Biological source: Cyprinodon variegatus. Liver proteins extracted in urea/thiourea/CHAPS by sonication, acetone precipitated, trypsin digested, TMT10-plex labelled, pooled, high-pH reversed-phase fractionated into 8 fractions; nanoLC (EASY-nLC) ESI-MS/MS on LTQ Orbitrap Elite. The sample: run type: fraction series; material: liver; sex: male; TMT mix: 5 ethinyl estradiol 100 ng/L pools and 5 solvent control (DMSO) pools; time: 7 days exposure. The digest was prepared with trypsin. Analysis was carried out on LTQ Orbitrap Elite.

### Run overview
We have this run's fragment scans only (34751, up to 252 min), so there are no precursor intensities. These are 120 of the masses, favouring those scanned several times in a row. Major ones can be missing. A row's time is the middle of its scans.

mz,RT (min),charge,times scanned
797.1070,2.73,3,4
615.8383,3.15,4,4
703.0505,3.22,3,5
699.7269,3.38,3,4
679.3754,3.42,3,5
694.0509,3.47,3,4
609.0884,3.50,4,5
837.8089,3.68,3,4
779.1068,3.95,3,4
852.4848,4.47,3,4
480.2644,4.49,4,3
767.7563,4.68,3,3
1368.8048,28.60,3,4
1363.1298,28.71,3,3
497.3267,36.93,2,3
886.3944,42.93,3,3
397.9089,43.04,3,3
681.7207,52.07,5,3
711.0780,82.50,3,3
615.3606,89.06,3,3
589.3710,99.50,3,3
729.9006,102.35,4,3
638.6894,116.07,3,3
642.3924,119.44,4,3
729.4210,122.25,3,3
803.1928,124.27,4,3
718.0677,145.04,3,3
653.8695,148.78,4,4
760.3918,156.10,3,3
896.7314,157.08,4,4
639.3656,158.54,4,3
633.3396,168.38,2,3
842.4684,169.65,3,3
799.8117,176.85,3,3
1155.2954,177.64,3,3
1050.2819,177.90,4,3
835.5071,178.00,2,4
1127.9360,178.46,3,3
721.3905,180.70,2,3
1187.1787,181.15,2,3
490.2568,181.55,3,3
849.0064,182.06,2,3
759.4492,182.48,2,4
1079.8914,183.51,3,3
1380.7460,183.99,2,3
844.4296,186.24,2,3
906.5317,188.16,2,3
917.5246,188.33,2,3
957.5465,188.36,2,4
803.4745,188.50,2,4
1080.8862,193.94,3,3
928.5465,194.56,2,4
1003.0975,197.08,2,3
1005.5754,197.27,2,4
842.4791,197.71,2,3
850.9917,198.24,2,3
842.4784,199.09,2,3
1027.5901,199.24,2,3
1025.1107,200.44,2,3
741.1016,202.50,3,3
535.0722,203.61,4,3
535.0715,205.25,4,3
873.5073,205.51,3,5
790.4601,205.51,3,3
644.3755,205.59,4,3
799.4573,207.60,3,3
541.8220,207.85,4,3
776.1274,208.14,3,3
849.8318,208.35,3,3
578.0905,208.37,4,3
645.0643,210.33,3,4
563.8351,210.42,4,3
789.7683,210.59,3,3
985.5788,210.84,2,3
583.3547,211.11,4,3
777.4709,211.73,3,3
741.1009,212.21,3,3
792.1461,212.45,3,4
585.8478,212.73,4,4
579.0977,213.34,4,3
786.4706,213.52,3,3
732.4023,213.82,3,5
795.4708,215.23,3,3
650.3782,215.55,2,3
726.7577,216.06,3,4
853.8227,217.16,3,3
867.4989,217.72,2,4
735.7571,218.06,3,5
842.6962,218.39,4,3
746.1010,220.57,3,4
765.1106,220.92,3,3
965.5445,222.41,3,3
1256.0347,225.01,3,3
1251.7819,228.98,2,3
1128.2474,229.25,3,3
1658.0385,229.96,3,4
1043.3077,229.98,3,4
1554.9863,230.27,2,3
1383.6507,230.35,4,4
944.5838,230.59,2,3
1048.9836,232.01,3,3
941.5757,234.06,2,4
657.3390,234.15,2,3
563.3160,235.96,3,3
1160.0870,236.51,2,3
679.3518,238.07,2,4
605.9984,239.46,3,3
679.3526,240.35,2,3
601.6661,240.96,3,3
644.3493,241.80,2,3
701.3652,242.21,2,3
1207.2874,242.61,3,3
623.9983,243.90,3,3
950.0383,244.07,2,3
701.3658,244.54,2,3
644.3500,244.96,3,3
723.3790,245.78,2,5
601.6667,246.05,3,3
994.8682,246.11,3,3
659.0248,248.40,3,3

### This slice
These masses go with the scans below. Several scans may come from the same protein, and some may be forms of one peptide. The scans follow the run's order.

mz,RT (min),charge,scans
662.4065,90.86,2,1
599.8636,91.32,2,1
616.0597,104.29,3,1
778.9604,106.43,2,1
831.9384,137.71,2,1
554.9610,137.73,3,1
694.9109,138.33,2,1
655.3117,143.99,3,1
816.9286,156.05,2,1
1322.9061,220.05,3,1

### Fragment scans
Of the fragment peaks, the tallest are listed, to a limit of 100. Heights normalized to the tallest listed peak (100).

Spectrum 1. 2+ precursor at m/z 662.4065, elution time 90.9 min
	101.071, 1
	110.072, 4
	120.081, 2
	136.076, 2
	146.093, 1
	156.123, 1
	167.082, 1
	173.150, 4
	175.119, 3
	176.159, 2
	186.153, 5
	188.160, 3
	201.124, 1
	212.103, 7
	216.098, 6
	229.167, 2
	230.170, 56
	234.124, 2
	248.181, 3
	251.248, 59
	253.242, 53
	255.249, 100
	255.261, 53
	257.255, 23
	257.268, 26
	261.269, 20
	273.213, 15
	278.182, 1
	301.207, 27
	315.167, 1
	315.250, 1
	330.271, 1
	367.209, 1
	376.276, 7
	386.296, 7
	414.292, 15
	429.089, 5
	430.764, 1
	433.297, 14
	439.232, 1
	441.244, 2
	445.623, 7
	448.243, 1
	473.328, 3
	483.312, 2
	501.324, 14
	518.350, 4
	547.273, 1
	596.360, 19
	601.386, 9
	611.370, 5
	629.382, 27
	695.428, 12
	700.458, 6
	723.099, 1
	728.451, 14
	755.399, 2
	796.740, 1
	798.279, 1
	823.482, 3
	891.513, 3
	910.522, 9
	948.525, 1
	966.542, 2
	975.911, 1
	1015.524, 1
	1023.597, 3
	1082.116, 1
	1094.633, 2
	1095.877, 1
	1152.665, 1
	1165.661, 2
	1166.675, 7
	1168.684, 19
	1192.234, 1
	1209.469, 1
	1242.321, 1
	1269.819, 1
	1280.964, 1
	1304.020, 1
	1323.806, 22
Peak assignments:
m/z 376.276: y1 +K[TMT6plex]
m/z 433.297: y2 +G
m/z 596.360: y3 +Y
m/z 695.428: y4 +V
m/z 823.482: y5 +Q
m/z 910.522: y6 +S
m/z 1023.597: y7 +L
m/z 301.207: b1 +[TMT6plex]-A
m/z 414.292: b2 +L
m/z 501.324: b3 +S
m/z 629.382: b4 +Q
m/z 728.451: b5 +V
m/z 891.513: b6 +Y
m/z 483.312: b3-H2O
m/z 611.370: b4-H2O
m/z 273.213: a1
m/z 386.296: a2
m/z 473.328: a3
m/z 601.386: a4
m/z 700.458: a5
m/z 1323.806: prec
m/z 315.167: internal SQV
m/z 101.071: imm. Q
m/z 136.076: imm. Y
m/z 230.170: intact tag
Shortlist:
- [TMT6plex]-ALSQVYGK[TMT6plex], probability 99%

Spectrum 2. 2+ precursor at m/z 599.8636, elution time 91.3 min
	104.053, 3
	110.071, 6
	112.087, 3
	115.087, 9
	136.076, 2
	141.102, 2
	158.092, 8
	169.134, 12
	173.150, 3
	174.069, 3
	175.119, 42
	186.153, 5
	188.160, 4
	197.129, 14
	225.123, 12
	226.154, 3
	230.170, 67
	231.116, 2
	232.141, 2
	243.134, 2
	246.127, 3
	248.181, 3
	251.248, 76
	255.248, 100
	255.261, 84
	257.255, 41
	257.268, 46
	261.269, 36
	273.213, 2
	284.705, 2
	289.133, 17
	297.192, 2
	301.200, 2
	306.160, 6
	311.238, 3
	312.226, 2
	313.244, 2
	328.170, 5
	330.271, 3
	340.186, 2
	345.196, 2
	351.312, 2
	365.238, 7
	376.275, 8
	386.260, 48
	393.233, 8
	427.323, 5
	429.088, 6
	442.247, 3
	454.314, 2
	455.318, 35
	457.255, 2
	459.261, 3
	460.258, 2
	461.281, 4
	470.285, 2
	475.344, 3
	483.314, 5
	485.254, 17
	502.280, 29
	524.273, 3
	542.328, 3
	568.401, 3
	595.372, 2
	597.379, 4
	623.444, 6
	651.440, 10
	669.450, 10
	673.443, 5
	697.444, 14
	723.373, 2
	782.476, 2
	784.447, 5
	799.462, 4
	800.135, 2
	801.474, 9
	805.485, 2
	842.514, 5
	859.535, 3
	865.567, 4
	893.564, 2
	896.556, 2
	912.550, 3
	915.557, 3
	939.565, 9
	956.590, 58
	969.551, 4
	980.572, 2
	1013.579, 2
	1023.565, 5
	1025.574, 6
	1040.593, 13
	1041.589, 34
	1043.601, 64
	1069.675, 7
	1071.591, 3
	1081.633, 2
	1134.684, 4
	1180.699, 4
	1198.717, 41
Peak assignments:
m/z 175.119: y1 +R
m/z 306.160: y2 +M
m/z 502.280: y4 +PV
m/z 859.535: y5 +K[TMT6plex]
m/z 956.590: y6 +P
m/z 1069.675: y7 +L
m/z 243.134: b2 +[Acetyl]-SL
m/z 340.186: b3 +P
m/z 697.444: b4 +K[TMT6plex]
m/z 893.564: b6 +PV
m/z 158.092: y1-NH3
m/z 289.133: y2-NH3
m/z 485.254: y4-NH3
m/z 842.514: y5-NH3
m/z 939.565: y6-NH3
m/z 470.285: y6-NH3²⁺
m/z 225.123: b2-H2O
m/z 669.450: a4
m/z 865.567: a6
m/z 1198.717: prec
m/z 104.053: imm. M
m/z 112.087: imm. R-NH3
m/z 230.170: intact tag
Shortlist:
- [Acetyl]-SLPK[TMT6plex]PVMR, probability 99%

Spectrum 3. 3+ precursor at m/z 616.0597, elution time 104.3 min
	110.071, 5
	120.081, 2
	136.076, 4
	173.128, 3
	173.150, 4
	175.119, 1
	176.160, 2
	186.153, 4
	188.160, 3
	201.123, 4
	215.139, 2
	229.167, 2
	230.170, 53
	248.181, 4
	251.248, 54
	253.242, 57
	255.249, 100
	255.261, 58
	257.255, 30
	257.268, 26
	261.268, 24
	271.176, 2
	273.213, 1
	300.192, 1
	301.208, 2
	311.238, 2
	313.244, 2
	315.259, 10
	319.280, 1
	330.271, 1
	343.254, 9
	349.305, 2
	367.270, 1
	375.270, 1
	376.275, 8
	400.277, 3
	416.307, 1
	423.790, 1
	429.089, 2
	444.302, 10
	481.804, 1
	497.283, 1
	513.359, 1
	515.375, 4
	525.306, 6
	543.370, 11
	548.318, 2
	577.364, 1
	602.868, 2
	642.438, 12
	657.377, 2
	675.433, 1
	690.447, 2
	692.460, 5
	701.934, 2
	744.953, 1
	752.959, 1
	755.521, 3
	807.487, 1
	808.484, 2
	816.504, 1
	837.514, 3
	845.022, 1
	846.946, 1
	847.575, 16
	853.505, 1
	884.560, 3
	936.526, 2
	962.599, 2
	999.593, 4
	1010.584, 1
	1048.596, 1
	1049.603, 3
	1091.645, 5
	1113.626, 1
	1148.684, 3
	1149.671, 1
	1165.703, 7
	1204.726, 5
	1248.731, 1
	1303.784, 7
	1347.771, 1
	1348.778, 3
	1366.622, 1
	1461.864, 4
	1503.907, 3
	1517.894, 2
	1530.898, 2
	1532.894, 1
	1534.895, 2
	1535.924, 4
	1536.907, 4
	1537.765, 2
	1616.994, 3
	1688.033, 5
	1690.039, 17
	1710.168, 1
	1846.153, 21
Peak assignments:
m/z 376.275: y1 +K[TMT6plex]
m/z 367.270: y2²⁺ +K[TMT6plex]
m/z 847.575: y3 +N
m/z 962.599: y4 +D
m/z 481.804: y4²⁺
m/z 1091.645: y5 +E
m/z 1204.726: y6 +L
m/z 602.868: y6²⁺
m/z 1303.784: y7 +V
m/z 701.934: y8²⁺ +V
m/z 1503.907: y9 +T
m/z 343.254: b1 +[TMT6plex]-L
m/z 444.302: b2 +T
m/z 543.370: b3 +V
m/z 642.438: b4 +V
m/z 755.521: b5 +L
m/z 884.560: b6 +E
m/z 999.593: b7 +D
m/z 1113.626: b8 +N
m/z 315.259: a1
m/z 416.307: a2
m/z 515.375: a3
m/z 1846.153: prec
m/z 230.170: intact tag
Shortlist:
- [TMT6plex]-LTVVLEDNK[TMT6plex]K[TMT6plex], probability 99%

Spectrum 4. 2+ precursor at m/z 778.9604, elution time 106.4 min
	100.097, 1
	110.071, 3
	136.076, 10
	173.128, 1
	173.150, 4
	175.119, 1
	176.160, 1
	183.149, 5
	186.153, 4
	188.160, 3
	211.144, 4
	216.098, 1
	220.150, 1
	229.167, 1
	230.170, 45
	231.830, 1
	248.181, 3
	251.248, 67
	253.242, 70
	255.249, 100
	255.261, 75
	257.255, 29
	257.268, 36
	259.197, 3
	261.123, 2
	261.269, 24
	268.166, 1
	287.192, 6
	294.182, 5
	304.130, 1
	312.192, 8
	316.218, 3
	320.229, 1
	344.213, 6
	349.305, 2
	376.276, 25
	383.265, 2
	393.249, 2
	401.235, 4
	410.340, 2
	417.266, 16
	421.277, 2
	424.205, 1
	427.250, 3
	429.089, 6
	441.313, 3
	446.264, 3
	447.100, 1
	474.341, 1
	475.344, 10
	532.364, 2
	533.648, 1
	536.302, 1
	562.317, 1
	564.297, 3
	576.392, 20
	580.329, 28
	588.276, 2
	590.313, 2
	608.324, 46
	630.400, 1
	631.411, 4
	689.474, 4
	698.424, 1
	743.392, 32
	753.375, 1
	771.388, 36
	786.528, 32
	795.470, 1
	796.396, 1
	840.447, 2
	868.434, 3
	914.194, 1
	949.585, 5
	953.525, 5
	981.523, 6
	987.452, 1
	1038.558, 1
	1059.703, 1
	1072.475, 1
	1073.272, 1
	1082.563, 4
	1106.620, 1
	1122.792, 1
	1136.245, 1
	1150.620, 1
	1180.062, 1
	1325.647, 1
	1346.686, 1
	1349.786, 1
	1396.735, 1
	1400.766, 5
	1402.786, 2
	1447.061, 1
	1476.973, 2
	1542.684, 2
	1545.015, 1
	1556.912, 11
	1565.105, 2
Peak assignments:
m/z 376.276: y1 +K[TMT6plex]
m/z 475.344: y2 +V
m/z 576.392: y3 +T
m/z 689.474: y4 +I
m/z 786.528: y5 +P
m/z 949.585: y6 +Y
m/z 287.192: b1 +[TMT6plex]-G
m/z 344.213: b2 +G
m/z 608.324: b4 +TY
m/z 771.388: b5 +Y
m/z 868.434: b6 +P
m/z 981.523: b7 +I
m/z 1082.563: b8 +T
m/z 427.250: b3-H2O
m/z 590.313: b4-H2O
m/z 753.375: b5-H2O
m/z 259.197: a1
m/z 316.218: a2
m/z 417.266: a3
m/z 580.329: a4
m/z 743.392: a5
m/z 840.447: a6
m/z 953.525: a7
m/z 1556.912: prec
m/z 294.182: internal PIT-H2O
m/z 312.192: internal PIT
m/z 136.076: imm. Y
m/z 230.170: intact tag
Shortlist:
- [TMT6plex]-GGTYYPITVK[TMT6plex], probability 99%

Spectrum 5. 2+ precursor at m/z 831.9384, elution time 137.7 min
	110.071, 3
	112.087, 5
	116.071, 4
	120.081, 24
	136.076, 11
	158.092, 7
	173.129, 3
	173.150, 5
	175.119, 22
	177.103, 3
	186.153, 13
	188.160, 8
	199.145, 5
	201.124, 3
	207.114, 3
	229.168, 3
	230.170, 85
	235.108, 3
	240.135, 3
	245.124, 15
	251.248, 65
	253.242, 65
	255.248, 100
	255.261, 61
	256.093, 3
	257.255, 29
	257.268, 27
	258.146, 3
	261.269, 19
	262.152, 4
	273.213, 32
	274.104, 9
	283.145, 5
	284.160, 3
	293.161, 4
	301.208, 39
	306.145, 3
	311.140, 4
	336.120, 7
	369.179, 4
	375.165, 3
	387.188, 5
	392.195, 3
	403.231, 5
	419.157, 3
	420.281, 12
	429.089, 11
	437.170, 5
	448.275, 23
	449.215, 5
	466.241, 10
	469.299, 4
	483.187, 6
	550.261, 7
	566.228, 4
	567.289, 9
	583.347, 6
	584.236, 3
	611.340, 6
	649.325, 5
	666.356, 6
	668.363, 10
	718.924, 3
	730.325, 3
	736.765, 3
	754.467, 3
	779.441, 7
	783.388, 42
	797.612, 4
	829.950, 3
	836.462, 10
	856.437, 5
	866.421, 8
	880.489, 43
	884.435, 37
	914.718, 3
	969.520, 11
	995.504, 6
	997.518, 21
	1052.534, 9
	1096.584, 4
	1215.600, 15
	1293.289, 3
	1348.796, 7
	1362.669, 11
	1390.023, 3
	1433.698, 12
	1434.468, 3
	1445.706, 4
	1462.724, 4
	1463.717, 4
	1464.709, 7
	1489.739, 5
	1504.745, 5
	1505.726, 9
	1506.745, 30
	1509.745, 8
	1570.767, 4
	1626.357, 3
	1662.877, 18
Peak assignments:
m/z 175.119: y1 +R
m/z 262.152: y2 +S
m/z 466.241: y4 +GF
m/z 567.289: y5 +T
m/z 666.356: y6 +V
m/z 779.441: y7 +L
m/z 880.489: y8 +T
m/z 1052.534: y10 +GD
m/z 1215.600: y11 +Y
m/z 1362.669: y12 +F
m/z 301.208: b1 +[TMT6plex]-A
m/z 448.275: b2 +F
m/z 611.340: b3 +Y
m/z 668.363: b4 +G
m/z 783.388: b5 +D
m/z 884.435: b6 +T
m/z 997.518: b7 +L
m/z 1096.584: b8 +V
m/z 158.092: y1-NH3
m/z 245.124: y2-NH3
m/z 392.195: y3-NH3
m/z 449.215: y4-NH3
m/z 550.261: y5-NH3
m/z 649.325: y6-NH3
m/z 866.421: b6-H2O
m/z 273.213: a1
m/z 420.281: a2
m/z 583.347: a3
m/z 856.437: a6
m/z 969.520: a7
m/z 1662.877: prec
m/z 240.135: internal VTG-H2O
m/z 256.093: internal GDT-H2O
m/z 258.146: internal VTG
m/z 274.104: internal GDT
m/z 306.145: internal TGF
m/z 336.120: internal YGD
m/z 387.188: internal GDTL
m/z 437.170: internal YGDT
m/z 483.187: internal FYGD
m/z 112.087: imm. R-NH3
m/z 120.081: imm. F
m/z 136.076: imm. Y
m/z 230.170: intact tag
Shortlist:
- [TMT6plex]-AFYGDTLVTGFSR, probability 99%

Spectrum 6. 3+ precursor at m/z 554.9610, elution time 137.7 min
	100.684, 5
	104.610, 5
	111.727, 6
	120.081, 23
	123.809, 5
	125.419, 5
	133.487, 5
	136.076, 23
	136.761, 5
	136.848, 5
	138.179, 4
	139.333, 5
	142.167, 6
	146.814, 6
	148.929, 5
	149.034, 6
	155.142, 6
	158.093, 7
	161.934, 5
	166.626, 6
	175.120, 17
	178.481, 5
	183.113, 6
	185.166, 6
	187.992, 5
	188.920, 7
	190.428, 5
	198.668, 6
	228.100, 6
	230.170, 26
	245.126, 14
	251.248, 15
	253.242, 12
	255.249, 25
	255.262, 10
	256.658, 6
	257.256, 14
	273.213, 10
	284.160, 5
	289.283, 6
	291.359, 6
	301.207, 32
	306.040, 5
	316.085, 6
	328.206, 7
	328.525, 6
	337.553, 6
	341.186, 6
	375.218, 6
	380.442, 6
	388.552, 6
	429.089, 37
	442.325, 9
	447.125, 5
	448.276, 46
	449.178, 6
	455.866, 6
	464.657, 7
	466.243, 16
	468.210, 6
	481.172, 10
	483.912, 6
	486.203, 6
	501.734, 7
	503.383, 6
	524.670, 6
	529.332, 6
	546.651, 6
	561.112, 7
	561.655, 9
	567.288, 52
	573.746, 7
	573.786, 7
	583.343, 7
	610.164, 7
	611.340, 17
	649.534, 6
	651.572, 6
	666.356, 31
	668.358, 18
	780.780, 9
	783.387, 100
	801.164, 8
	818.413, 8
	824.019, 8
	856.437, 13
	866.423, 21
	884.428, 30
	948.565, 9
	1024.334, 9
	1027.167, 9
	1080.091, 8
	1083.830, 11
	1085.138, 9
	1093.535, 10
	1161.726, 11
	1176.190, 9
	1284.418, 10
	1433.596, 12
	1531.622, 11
The same neutral mass as scan 5, in a different charge state and at about the same time. Recurring here: that scan's b3, b4, b5, b6, y1, y4, y5 and y6.
Peak assignments:
m/z 175.120: y1 +R
m/z 466.243: y4 +GFS
m/z 567.288: y5 +T
m/z 666.356: y6 +V
m/z 301.207: b1 +[TMT6plex]-A
m/z 448.276: b2 +F
m/z 611.340: b3 +Y
m/z 668.358: b4 +G
m/z 783.387: b5 +D
m/z 884.428: b6 +T
m/z 158.093: y1-NH3
m/z 245.126: y2-NH3
m/z 866.423: b6-H2O
m/z 273.213: a1
m/z 583.343: a3
m/z 856.437: a6
m/z 120.081: imm. F
m/z 136.076: imm. Y
m/z 230.170: intact tag
Shortlist:
- [TMT6plex]-AFYGDTLVTGFSR, probability 99%

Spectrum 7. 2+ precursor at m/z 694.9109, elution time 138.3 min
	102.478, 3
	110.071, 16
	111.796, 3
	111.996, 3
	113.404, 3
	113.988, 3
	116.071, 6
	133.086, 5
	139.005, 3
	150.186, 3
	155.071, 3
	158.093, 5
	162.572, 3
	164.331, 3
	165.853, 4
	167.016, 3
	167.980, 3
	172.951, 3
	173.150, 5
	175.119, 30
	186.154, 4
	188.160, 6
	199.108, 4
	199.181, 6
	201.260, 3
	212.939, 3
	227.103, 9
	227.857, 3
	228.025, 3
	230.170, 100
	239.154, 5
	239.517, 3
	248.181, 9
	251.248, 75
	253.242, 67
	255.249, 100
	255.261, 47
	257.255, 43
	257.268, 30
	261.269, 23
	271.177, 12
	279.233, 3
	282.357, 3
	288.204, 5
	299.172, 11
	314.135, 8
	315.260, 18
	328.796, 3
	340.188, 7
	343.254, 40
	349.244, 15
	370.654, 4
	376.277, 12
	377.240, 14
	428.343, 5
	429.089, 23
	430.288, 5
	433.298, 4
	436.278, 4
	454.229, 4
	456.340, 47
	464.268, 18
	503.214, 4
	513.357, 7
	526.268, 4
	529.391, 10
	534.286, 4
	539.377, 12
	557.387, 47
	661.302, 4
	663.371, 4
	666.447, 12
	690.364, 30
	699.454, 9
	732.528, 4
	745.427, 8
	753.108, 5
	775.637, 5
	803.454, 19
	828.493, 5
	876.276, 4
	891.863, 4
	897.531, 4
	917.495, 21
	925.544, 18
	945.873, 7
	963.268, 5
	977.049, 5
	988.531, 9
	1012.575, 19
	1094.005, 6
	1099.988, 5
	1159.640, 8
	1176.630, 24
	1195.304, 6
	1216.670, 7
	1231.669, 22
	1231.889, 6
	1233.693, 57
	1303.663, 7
Peak assignments:
m/z 175.119: y1 +R
m/z 288.204: y2 +I
m/z 699.454: y6
m/z 828.493: y7 +E
m/z 925.544: y8 +P
m/z 1012.575: y9 +S
m/z 377.240: b1 +[TMT6plex]-F
m/z 464.268: b2 +S
m/z 690.364: b4 +PE
m/z 803.454: b5 +L
m/z 917.495: b6 +N
m/z 988.531: b7 +A
m/z 158.093: y1-NH3
m/z 271.177: y2-NH3
m/z 349.244: a1
m/z 436.278: a2
m/z 230.170: intact tag
Shortlist:
- [TMT6plex]-FSPELNALIR, probability 99%

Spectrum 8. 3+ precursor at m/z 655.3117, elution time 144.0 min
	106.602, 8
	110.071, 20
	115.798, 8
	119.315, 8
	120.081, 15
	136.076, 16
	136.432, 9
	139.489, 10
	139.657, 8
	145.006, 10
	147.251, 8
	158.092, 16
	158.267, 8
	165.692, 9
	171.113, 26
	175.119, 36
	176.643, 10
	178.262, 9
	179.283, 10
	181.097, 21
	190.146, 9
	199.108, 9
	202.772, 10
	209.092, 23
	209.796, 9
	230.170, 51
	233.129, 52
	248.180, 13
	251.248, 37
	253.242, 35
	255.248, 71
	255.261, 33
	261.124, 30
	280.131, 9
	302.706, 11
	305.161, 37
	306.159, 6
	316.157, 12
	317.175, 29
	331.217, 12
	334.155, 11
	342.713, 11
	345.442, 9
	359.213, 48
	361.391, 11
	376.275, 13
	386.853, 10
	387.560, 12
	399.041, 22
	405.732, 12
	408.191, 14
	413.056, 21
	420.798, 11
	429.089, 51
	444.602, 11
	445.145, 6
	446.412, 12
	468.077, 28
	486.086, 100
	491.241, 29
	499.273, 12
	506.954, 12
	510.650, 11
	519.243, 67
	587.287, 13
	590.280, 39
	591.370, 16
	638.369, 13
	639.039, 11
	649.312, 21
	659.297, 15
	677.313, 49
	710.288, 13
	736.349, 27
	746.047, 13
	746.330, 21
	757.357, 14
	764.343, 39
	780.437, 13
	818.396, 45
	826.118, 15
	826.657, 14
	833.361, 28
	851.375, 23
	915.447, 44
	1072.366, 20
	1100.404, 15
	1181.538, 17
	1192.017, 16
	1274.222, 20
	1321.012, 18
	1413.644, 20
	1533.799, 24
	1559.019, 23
Peak assignments:
m/z 175.119: y1 +R
m/z 818.396: y5
m/z 915.447: y6 +P
m/z 359.213: b1 +[TMT6plex]-E
m/z 519.243: b2 +C[Carbamidomethyl]
m/z 590.280: b3 +A
m/z 677.313: b4 +S
m/z 764.343: b5 +S
m/z 851.375: b6 +S
m/z 158.092: y1-NH3
m/z 305.161: y2-NH3
m/z 659.297: b4-H2O
m/z 746.330: b5-H2O
m/z 833.361: b6-H2O
m/z 331.217: a1
m/z 736.349: a5
m/z 649.312: prec-H2O³⁺
m/z 408.191: internal PYF
m/z 120.081: imm. F
m/z 136.076: imm. Y
m/z 230.170: intact tag
Shortlist:
- [TMT6plex]-EC[Carbamidomethyl]ASSSPTPYFWFR, probability 98%

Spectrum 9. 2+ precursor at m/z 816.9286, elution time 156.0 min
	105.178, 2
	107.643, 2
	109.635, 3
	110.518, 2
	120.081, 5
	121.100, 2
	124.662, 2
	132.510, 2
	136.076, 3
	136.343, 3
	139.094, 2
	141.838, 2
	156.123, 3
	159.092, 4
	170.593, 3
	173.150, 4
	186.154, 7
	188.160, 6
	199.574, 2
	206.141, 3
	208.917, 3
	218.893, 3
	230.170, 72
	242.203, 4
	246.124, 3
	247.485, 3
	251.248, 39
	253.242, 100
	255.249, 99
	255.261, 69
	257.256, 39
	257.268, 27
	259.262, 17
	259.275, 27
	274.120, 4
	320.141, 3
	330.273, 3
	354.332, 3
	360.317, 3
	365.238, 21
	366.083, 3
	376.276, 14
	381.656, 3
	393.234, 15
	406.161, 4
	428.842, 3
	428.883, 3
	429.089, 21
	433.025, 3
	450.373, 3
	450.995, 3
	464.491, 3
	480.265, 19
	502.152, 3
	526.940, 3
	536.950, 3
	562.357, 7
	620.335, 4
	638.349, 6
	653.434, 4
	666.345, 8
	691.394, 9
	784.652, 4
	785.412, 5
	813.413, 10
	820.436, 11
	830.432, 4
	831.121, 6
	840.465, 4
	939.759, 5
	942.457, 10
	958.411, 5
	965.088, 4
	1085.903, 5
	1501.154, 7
Peak assignments:
m/z 376.276: y1 +K[TMT6plex]
m/z 562.357: y2 +W
m/z 691.394: y3 +E
m/z 820.436: y4 +E
m/z 393.234: b1 +[TMT6plex]-Y
m/z 480.265: b2 +S
m/z 666.345: b3 +W
m/z 813.413: b4 +F
m/z 942.457: b5 +E
m/z 365.238: a1
m/z 638.349: a3
m/z 120.081: imm. F
m/z 136.076: imm. Y
m/z 159.092: imm. W
m/z 230.170: intact tag
Shortlist:
- [TMT6plex]-YSWFEEWK[TMT6plex], probability 99%

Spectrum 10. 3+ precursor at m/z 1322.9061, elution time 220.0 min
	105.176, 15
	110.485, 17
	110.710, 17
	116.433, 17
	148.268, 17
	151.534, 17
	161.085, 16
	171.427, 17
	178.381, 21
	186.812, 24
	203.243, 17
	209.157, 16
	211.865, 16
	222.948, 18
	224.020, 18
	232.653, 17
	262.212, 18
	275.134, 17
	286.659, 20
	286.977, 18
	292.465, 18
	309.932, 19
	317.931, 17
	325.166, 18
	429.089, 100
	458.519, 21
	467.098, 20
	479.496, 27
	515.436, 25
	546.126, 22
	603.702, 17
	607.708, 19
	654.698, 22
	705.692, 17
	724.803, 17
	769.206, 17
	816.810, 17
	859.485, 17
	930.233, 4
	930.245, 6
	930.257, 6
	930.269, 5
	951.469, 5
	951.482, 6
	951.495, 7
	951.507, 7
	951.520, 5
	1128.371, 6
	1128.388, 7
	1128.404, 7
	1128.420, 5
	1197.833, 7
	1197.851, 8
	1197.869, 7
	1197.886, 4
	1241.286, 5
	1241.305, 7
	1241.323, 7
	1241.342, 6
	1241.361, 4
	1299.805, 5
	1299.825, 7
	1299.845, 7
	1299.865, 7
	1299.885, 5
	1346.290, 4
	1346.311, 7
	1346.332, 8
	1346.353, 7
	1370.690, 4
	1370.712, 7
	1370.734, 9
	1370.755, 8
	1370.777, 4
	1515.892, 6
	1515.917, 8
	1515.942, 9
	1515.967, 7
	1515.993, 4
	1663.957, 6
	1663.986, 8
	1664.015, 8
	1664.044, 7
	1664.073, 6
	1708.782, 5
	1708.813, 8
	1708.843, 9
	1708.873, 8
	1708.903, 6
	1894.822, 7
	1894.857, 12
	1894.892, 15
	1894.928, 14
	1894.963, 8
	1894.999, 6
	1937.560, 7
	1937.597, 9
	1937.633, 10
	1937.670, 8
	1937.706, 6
Peak assignments: no ion series assigned
Shortlist: no confident match

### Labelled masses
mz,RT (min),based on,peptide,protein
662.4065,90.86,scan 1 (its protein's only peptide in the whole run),[TMT6plex]-ALSQVYGK[TMT6plex],Kynurenine--oxoglutarate transaminase 3 (A0A3Q2EC41) (rests on one peptide)
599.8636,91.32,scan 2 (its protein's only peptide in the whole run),[Acetyl]-SLPK[TMT6plex]PVMR,Cytochrome c oxidase subunit 6C (A0A3Q2DUV9) (rests on one peptide)
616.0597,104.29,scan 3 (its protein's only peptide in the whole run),[TMT6plex]-LTVVLEDNK[TMT6plex]K[TMT6plex],Cation-dependent mannose-6-phosphate receptor (A0A3Q2C6N9) (rests on one peptide)
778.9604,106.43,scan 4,[TMT6plex]-GGTYYPITVK[TMT6plex],"Methylcrotonoyl-CoA carboxylase beta chain, mitochondrial (A0A3Q2CWN8)"
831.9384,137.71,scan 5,[TMT6plex]-AFYGDTLVTGFSR,"Methylcrotonoyl-CoA carboxylase beta chain, mitochondrial (A0A3Q2CWN8)"
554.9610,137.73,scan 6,[TMT6plex]-AFYGDTLVTGFSR,"Methylcrotonoyl-CoA carboxylase beta chain, mitochondrial (A0A3Q2CWN8)"
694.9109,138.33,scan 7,[TMT6plex]-FSPELNALIR,"All-trans-retinol 13,14-reductase (A0A3Q2CY84)"
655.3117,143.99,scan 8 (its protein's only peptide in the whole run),[TMT6plex]-EC[Carbamidomethyl]ASSSPTPYFWFR,Transporter (A0A3Q2CHI7) (rests on one peptide)
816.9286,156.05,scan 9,[TMT6plex]-YSWFEEWK[TMT6plex],"All-trans-retinol 13,14-reductase (A0A3Q2CY84)"
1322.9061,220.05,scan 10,no label,-

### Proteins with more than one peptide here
- Scans 4, 5 and 6: 2 peptides of Methylcrotonoyl-CoA carboxylase beta chain, mitochondrial (A0A3Q2CWN8). These scans cover residues 143-152 and 350-362 of its 564 residues.
- Scans 7 and 9: 2 peptides of All-trans-retinol 13,14-reductase (A0A3Q2CY84). These scans cover residues 465-472 and 542-551 of its 611 residues.